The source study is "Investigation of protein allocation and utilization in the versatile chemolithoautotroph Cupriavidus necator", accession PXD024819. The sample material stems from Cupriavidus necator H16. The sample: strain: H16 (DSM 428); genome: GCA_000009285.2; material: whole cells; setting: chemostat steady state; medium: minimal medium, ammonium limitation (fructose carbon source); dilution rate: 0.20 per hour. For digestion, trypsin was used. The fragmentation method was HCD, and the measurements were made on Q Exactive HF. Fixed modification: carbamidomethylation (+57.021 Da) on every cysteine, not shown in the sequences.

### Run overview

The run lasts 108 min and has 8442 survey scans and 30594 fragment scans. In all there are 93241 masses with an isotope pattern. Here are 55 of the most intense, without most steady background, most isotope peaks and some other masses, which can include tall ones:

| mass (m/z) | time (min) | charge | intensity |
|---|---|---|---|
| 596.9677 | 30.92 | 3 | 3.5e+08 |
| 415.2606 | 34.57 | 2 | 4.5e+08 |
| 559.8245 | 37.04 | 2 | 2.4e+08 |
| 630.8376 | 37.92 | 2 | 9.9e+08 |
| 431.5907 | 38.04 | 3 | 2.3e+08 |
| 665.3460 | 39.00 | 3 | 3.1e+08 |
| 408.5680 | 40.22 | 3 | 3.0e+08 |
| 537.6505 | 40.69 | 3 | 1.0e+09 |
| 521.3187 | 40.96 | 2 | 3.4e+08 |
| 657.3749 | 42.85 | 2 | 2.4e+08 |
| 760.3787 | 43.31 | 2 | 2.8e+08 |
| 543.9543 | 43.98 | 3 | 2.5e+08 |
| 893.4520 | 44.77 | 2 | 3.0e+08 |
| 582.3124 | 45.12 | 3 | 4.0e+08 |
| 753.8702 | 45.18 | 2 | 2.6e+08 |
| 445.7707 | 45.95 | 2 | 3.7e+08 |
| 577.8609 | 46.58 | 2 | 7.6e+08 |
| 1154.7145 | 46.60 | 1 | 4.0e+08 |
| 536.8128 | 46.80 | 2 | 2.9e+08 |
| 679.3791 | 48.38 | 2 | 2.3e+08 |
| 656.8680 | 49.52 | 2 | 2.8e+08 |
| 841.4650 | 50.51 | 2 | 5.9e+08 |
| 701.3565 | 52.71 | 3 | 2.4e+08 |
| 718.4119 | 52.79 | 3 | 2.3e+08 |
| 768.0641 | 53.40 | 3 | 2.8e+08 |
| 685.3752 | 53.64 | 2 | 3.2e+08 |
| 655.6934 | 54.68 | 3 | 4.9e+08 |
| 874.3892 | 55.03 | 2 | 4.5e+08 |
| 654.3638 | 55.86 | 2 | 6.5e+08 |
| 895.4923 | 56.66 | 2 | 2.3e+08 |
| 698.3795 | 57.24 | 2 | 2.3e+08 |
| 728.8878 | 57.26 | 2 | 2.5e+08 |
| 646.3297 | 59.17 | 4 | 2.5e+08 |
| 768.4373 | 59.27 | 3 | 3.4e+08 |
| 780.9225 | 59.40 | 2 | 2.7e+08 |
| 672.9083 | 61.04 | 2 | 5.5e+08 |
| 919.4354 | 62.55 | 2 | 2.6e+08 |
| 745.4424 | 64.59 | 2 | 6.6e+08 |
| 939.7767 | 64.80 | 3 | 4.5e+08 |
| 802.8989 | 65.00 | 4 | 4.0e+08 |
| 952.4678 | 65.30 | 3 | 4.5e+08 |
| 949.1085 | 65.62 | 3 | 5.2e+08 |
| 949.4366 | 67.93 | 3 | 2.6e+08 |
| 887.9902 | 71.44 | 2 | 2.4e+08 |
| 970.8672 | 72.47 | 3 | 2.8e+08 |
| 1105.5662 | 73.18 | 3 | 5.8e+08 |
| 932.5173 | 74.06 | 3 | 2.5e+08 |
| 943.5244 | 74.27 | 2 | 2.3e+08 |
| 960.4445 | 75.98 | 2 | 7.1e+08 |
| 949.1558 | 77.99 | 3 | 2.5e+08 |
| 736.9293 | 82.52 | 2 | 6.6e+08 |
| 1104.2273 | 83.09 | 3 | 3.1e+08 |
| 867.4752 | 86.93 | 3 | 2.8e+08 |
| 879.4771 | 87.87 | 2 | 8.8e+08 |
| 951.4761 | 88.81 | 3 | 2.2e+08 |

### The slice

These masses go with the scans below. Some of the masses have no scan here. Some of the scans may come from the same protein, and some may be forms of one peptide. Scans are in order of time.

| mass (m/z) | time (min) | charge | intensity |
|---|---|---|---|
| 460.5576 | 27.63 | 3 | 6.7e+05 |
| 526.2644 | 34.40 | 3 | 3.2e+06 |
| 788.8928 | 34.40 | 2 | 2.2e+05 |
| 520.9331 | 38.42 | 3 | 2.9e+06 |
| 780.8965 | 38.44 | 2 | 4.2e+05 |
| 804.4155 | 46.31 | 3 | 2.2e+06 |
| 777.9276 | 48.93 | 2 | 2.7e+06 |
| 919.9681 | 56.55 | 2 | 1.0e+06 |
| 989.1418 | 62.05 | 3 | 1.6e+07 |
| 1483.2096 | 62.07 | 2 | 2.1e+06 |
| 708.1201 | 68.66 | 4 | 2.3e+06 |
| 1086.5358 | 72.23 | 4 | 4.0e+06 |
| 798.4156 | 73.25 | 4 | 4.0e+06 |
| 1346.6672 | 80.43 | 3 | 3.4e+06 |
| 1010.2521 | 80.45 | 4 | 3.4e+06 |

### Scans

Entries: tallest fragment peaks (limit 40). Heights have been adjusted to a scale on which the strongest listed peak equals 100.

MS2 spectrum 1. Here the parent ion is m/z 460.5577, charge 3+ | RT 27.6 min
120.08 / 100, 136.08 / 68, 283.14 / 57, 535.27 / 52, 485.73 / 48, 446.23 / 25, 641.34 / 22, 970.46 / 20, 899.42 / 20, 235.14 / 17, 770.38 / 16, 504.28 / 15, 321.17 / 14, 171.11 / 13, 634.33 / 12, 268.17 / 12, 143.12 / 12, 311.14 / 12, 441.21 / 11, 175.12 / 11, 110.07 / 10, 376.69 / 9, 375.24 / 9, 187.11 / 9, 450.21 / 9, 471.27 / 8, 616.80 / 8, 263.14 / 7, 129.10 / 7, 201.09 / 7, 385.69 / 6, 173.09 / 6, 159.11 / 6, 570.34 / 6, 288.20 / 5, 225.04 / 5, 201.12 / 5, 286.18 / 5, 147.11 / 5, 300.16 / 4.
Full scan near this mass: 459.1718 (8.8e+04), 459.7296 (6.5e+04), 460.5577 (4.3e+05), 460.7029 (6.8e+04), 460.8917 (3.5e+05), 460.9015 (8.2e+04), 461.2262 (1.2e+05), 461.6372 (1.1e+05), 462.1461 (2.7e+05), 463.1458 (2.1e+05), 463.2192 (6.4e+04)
What each peak is: imm. F 120.08; imm. Y 136.08; a2 283.14; y9²⁺ 535.27; y8²⁺ 485.73; y5 641.34; y8 970.46; y7 899.42; int. YV-CO 235.14; y6 770.38; y4 504.28; y5²⁺ 321.17; int. VA 171.11; int. VA-CO 143.12; b2 311.14; y7-H2O²⁺ 441.21; y1 175.12; imm. H 110.07; y6-H2O²⁺ 376.69; y3 375.24; y7²⁺ 450.21; y10²⁺ 616.80; int. YV 263.14; int. AE 201.09; y6²⁺ 385.69; int. AE-CO 173.09; y2 288.20; int. SL 201.12; int. VAE 300.16
Candidates, best first:
#1 FYVAEEHESLR 99%
Protein: FkbM family methyltransferase (E6A55_14800, A0AAE5ZFH3)

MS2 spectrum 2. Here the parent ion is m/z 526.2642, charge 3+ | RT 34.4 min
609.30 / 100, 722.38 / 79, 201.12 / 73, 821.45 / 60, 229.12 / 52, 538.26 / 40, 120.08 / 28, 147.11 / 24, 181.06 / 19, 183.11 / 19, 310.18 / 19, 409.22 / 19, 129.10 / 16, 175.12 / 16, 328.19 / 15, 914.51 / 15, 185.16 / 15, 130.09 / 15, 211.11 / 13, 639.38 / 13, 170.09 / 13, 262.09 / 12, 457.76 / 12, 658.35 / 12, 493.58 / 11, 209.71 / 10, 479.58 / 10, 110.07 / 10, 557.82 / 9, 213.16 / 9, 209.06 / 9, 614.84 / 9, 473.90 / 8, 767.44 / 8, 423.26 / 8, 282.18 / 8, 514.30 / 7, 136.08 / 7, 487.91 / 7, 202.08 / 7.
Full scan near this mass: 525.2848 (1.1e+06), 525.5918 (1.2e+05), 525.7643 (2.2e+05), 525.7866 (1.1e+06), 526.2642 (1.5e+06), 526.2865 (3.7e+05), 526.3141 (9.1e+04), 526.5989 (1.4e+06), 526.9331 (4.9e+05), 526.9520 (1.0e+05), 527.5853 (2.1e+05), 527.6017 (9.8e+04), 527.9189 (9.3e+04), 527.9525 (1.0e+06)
What each peak is: imm. F 120.08; y1 147.11; y1-H2O 129.10; y7 914.51; y1-NH3 130.09; y5 639.38; b2 262.09; y7²⁺ 457.76; y11²⁺ 658.35; imm. H 110.07; y9²⁺ 557.82; y10²⁺ 614.84; y6 767.44; y8²⁺ 514.30
Candidates, best first:
#1 NM(+15.99)SNSLFQHELIK 99%
Protein: Large ribosomal subunit protein bL17 (rplQ, Q0K646)

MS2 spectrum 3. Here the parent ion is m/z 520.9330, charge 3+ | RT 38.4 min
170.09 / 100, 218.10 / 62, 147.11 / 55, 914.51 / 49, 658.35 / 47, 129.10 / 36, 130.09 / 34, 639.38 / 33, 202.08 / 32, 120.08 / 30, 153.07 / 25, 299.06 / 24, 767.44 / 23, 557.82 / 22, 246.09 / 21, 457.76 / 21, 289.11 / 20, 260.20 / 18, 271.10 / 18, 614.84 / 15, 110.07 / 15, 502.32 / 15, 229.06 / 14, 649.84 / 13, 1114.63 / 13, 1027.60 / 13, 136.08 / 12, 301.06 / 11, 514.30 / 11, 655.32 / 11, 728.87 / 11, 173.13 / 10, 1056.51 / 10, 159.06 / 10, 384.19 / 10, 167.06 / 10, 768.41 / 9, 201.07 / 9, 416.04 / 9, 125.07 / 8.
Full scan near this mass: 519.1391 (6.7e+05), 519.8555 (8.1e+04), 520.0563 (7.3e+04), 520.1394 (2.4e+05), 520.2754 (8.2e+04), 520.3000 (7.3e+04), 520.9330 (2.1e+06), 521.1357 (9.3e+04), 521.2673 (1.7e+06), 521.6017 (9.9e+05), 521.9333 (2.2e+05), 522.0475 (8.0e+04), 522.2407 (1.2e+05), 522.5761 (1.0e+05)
Against scan 2, this peptide measures about 15.99 Da lighter. Shared peaks include that scan's y5, y6, y7, y7²⁺, y8²⁺, y9²⁺, y10²⁺ and y11²⁺. Shifted by that mass: that scan's b2 to 246.09.
What each peak is: a2 218.10; y1 147.11; y7 914.51; y11²⁺ 658.35; y1-H2O 129.10; y1-NH3 130.09; y5 639.38; int. SN 202.08; imm. F 120.08; y6 767.44; y9²⁺ 557.82; b2 246.09; y7²⁺ 457.76; int. SNS 289.11; y2 260.20; int. SNS-H2O 271.10; y10²⁺ 614.84; imm. H 110.07; y4 502.32; b2-NH3 229.06; y11-NH3²⁺ 649.84; y9 1114.63; y8 1027.60; y8²⁺ 514.30
Candidates, best first:
#1 NMSNSLFQHELIK 99%
Protein: Large ribosomal subunit protein bL17 (rplQ, Q0K646)

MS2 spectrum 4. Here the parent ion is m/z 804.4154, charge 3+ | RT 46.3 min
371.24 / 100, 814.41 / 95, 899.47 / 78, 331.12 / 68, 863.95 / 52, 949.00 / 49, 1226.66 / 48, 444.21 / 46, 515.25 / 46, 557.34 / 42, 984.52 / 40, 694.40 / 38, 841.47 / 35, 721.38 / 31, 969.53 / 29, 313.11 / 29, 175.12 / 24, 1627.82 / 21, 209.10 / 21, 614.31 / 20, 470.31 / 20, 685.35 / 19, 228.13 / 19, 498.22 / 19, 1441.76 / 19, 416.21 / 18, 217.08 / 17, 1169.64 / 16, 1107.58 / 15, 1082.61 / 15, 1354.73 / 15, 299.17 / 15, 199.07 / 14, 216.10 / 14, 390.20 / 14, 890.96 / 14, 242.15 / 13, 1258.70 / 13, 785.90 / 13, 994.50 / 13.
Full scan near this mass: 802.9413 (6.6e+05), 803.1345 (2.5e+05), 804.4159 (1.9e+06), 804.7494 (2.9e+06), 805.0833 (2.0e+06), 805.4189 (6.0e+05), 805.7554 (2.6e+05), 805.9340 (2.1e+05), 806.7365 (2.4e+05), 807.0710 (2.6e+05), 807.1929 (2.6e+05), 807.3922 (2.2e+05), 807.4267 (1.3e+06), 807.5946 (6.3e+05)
What each peak is: y3 371.24; y15²⁺ 814.41; y17²⁺ 899.47; b3 331.12; y16²⁺ 863.95; y18²⁺ 949.00; y11 1226.66; b4 444.21; b5 515.25; y5 557.34; y19²⁺ 984.52; y6 694.40; y7 841.47; y13²⁺ 721.38; y8 969.53; b3-H2O 313.11; y1 175.12; y15 1627.82; b6 614.31; y4 470.31; b7 685.35; int. NL 228.13; b5-NH3 498.22; y13 1441.76; a4 416.21; b2 217.08; y10 1169.64; y9 1082.61; y12 1354.73; int. NLA 299.17; b2-H2O 199.07; int. TN 216.10; y17-NH3²⁺ 890.96; int. LQ 242.15; y14²⁺ 785.90
Candidates, best first:
#1 DTNLAVAVGESQGSLQFHSVPVR 99%
Protein: FkbM family methyltransferase (E6A55_14800, A0AAE5ZFH3)

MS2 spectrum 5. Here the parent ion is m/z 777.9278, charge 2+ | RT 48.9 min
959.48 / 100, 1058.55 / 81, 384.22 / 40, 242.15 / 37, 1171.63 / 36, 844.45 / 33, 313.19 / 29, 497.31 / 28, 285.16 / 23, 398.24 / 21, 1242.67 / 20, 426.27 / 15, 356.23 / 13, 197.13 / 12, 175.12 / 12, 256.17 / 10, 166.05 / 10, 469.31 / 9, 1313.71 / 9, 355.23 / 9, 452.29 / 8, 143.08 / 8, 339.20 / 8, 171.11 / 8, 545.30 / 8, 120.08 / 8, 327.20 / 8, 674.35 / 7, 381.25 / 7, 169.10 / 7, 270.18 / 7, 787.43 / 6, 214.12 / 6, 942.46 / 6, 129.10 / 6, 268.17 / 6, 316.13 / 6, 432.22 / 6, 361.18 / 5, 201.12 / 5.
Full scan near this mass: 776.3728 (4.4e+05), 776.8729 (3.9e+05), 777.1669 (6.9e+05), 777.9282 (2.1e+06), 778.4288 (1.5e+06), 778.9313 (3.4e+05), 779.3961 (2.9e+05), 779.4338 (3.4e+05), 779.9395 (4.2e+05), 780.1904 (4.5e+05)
What each peak is: y9 959.48; y10 1058.55; b5 384.22; b3 242.15; y11 1171.63; y8 844.45; b4 313.19; b6 497.31; y12 1242.67; a5 356.23; y1 175.12; int. AAL 256.17; a6 469.31; y13 1313.71; int. VAAL 355.23; b2 143.08; int. AV 171.11; y5 545.30; y6 674.35; y7 787.43; y9-NH3 942.46; y4 432.22; y3 361.18
Candidates, best first:
#1 AAVAALVN(+0.98)GIELAGQ(+0.98)R 99%
Protein: NAD-dependent epimerase (BJN34_07790, A0A1U9UNJ6)

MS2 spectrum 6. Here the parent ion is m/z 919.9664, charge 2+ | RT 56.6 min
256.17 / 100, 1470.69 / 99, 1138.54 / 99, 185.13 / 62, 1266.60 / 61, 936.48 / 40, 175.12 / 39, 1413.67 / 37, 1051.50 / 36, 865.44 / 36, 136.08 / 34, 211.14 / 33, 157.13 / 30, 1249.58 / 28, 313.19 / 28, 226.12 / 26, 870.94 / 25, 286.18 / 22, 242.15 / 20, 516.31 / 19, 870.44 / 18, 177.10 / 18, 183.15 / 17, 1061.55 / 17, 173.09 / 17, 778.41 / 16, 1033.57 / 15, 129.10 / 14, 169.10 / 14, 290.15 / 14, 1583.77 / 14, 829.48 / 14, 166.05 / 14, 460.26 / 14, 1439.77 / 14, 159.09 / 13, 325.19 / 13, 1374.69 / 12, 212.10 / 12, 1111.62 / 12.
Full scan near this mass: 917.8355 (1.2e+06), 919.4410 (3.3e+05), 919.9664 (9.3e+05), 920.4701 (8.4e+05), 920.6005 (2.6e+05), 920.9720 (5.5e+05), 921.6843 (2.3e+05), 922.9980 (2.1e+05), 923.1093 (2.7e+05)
What each peak is: b3 256.17; y13 1470.69; y10 1138.54; b2 185.13; y11 1266.60; y8 936.48; y1 175.12; y12 1413.67; y9 1051.50; y7 865.44; a2 157.13; y11-NH3 1249.58; int. ALG 242.15; y4 516.31; y6 778.41; y14 1583.77
Candidates, best first:
#1 ALALGFQSDASFDEVIR 99%
Protein: NAD-dependent epimerase (BJN34_07790, A0A1U9UNJ6)

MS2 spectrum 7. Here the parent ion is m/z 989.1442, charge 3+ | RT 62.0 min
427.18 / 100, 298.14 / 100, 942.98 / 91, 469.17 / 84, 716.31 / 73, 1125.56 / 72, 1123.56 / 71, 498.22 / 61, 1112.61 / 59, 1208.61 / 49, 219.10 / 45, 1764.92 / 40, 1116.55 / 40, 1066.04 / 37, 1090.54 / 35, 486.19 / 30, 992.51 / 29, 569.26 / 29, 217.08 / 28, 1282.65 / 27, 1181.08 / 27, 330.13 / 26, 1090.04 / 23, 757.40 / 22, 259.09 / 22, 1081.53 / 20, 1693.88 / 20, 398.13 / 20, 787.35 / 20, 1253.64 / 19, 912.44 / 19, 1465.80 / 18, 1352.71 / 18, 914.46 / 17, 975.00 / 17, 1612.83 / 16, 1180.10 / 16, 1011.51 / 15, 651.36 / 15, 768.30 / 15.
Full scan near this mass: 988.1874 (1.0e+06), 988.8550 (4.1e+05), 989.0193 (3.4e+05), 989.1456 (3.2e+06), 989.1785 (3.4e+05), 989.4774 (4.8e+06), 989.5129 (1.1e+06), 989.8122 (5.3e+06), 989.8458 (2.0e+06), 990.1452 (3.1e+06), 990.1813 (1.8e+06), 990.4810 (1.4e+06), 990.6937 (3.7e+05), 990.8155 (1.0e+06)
What each peak is: y16²⁺ 942.98; y19²⁺ 1123.56; y21²⁺ 1208.61; y18²⁺ 1066.04; y17²⁺ 992.51; b2 217.08; y12²⁺ 757.40; y15²⁺ 914.46; y20²⁺ 1180.10; y10²⁺ 651.36
Candidates, best first:
#1 SEADFGIDFVGGQEPDIEFRPLLEER 75%
#2 other 25%

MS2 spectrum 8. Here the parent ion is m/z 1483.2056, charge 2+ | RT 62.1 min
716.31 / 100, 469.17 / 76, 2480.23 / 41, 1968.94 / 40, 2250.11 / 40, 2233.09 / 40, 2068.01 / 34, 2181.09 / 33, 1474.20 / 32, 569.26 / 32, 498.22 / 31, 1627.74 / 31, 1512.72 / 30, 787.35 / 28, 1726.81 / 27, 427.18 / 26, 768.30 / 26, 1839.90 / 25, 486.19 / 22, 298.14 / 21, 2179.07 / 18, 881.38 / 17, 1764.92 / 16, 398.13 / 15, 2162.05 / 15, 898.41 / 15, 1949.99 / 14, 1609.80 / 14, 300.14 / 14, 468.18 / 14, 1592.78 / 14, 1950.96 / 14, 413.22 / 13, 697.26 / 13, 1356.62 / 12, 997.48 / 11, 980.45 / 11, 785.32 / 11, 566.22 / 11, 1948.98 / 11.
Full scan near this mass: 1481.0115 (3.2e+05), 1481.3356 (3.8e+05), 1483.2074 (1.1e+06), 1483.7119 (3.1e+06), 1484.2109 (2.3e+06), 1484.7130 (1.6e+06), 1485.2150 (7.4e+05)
What each peak is: y7 716.31; b5-NH3 469.17; y23 2480.23; y18 1968.94; b21 2250.11; b21-NH3 2233.09; y19 2068.01; y20 2181.09; precursor-H2O²⁺ 1474.20; int. PAEEAA 569.26; int. PAEEA 498.22; y15 1627.74; y14 1512.72; y8 787.35; y16 1726.81; int. PAEE 427.18; b8-NH3 768.30; y17 1839.90; b5 486.19; int. EAP 298.14; b20 2179.07; b9-NH3 881.38; b4-NH3 398.13; b20-NH3 2162.05; b9 898.41; b18 13C 1949.99; b15 1609.80; int. APM 300.14; b5-H2O 468.18; b15-NH3 1592.78; int. PMAL 413.22; b7-NH3 697.26; y13 1356.62; b10 997.48; b10-NH3 980.45; b8 785.32; b6-NH3 566.22; b18 1948.98
Candidates, best first:
#1 QGDNAPMALVELVDRPEITEAPAEEAAE 90%
Protein: Large ribosomal subunit protein bL17 (rplQ, Q0K646)

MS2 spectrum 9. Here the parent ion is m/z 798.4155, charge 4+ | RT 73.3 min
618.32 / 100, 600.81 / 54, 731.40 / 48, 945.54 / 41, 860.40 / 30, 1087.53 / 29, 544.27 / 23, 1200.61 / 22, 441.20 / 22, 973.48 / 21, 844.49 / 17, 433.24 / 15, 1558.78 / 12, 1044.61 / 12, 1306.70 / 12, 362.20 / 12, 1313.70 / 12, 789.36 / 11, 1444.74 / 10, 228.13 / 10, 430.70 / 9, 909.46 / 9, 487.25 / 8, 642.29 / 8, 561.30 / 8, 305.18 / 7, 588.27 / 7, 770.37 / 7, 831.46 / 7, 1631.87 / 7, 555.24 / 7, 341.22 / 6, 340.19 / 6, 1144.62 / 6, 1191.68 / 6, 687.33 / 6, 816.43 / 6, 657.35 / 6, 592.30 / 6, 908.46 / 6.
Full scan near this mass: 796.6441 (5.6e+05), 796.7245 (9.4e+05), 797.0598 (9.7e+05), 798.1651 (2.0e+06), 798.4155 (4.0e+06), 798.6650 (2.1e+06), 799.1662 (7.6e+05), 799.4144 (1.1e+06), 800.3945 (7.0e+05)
What each peak is: no ion series assigned
Candidates, best first: no confident match

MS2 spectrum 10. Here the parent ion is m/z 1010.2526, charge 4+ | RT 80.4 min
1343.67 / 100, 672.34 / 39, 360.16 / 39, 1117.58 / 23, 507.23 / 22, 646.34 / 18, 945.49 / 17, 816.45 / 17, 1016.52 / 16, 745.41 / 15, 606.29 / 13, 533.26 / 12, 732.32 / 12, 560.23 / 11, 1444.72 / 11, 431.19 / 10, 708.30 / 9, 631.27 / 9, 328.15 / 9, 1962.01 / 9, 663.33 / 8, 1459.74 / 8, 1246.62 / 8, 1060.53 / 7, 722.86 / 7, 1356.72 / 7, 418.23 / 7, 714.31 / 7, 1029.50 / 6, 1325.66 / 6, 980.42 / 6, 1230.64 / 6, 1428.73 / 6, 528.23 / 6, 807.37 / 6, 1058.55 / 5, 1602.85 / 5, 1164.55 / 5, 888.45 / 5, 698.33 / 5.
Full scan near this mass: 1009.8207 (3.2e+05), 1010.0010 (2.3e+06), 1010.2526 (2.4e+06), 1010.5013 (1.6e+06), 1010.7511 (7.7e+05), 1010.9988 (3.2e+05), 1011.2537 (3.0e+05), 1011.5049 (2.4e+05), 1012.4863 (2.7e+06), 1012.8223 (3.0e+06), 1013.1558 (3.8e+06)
What each peak is: y13 1343.67; y13²⁺ 672.34; b3 360.16; y11 1117.58; b4 507.23; y6 646.34; y9 945.49; y8 816.45; y10 1016.52; y7 745.41; b5 606.29; y5 533.26; int. PGFEE 560.23; y14 1444.72; int. PGFE 431.19; int. PGFEEA 631.27; int. TPE 328.15; b18 1962.01; y13-H2O²⁺ 663.33; y12 1246.62; y14²⁺ 722.86; y4 418.23; y13-H2O 1325.66; b8 980.42; int. PETAE 528.23; b20²⁺ 1058.55; b10 1164.55
Candidates, best first:
#1 DMLFVMNELAGLEAVSKLPGFEEATPETAEAVLDEAAK picked at isotope +2 90%
Protein: 3-methylmercaptopropionyl-CoA dehydrogenase (H16_A0816, Q0KDF8)

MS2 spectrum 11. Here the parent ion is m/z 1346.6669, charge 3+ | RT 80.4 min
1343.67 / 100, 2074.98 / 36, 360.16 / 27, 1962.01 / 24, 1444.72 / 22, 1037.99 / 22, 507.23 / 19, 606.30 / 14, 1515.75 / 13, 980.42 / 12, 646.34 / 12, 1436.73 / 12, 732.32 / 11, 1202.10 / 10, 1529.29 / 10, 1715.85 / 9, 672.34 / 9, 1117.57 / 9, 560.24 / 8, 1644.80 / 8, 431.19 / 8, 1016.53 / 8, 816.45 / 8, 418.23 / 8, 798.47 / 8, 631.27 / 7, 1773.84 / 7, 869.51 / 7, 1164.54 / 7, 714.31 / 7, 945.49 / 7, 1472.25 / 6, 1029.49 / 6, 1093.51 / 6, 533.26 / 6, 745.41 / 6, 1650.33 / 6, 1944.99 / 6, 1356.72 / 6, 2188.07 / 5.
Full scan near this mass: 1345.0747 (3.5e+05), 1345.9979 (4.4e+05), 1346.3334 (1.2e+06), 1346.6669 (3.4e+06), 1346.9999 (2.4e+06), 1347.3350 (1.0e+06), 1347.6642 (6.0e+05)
What each peak is: y13 1343.67; y20 2074.98; b3 360.16; b18 1962.01; y14 1444.72; y20²⁺ 1037.99; b4 507.23; b5 606.30; y15 1515.75; b8 980.42; y6 646.34; y28²⁺ 1436.73; y23²⁺ 1202.10; y33²⁺ 1715.85; y13²⁺ 672.34; y11 1117.57; int. PGFEE 560.24; y16 1644.80; int. PGFE 431.19; y10 1016.53; y8 816.45; y4 418.23; int. PGFEEA 631.27; y17 1773.84; b10 1164.54; y9 945.49; y29²⁺ 1472.25; b9 1093.51; y5 533.26; y7 745.41; y32²⁺ 1650.33; b18-NH3 1944.99; y21 2188.07
Candidates, best first:
#1 DMLFVMNELAGLEAVSKLPGFEEATPETAEAVLDEAAK picked at isotope +2 99%
Protein: 3-methylmercaptopropionyl-CoA dehydrogenase (H16_A0816, Q0KDF8)

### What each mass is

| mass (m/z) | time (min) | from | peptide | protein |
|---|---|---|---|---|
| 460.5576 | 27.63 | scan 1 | FYVAEEHESLR | FkbM family methyltransferase (A0AAE5ZFH3) |
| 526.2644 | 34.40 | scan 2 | NM(+15.99)SNSLFQHELIK | rplQ |
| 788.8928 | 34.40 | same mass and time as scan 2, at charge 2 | NM(+15.99)SNSLFQHELIK | rplQ |
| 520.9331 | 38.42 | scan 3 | NMSNSLFQHELIK | rplQ |
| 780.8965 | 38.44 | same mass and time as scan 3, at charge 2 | NMSNSLFQHELIK | rplQ |
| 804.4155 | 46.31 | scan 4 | DTNLAVAVGESQGSLQFHSVPVR | FkbM family methyltransferase (A0AAE5ZFH3) |
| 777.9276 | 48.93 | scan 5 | AAVAALVN(+0.98)GIELAGQ(+0.98)R | NAD-dependent epimerase (A0A1U9UNJ6) |
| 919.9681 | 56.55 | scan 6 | ALALGFQSDASFDEVIR | NAD-dependent epimerase (A0A1U9UNJ6) |
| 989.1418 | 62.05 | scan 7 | SEADFGIDFVGGQEPDIEFRPLLEER (uncertain) | - |
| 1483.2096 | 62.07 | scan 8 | QGDNAPMALVELVDRPEITEAPAEEAAE | rplQ |
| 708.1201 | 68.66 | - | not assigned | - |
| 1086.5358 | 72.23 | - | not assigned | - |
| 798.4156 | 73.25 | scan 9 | not assigned | - |
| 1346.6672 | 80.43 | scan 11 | DMLFVMNELAGLEAVSKLPGFEEATPETAEAVLDEAAK picked at isotope +2 | 3-methylmercaptopropionyl-CoA dehydrogenase (Q0KDF8) |
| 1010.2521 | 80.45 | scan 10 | DMLFVMNELAGLEAVSKLPGFEEATPETAEAVLDEAAK picked at isotope +2 | 3-methylmercaptopropionyl-CoA dehydrogenase (Q0KDF8) |

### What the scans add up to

- Scans 1 and 4: 2 peptides of FkbM family methyltransferase (E6A55_14800, A0AAE5ZFH3). These scans cover residues 71-93 and 201-211 of its 415 residues.
- Scans 2, 3 and 8: 2 peptides of Large ribosomal subunit protein bL17 (rplQ, Q0K646). These scans cover residues 23-35 and 104-131 of its 131 residues.
- Scans 5 and 6: 2 peptides of NAD-dependent epimerase (BJN34_07790, A0A1U9UNJ6). These scans cover residues 224-239 and 298-314 of its 324 residues.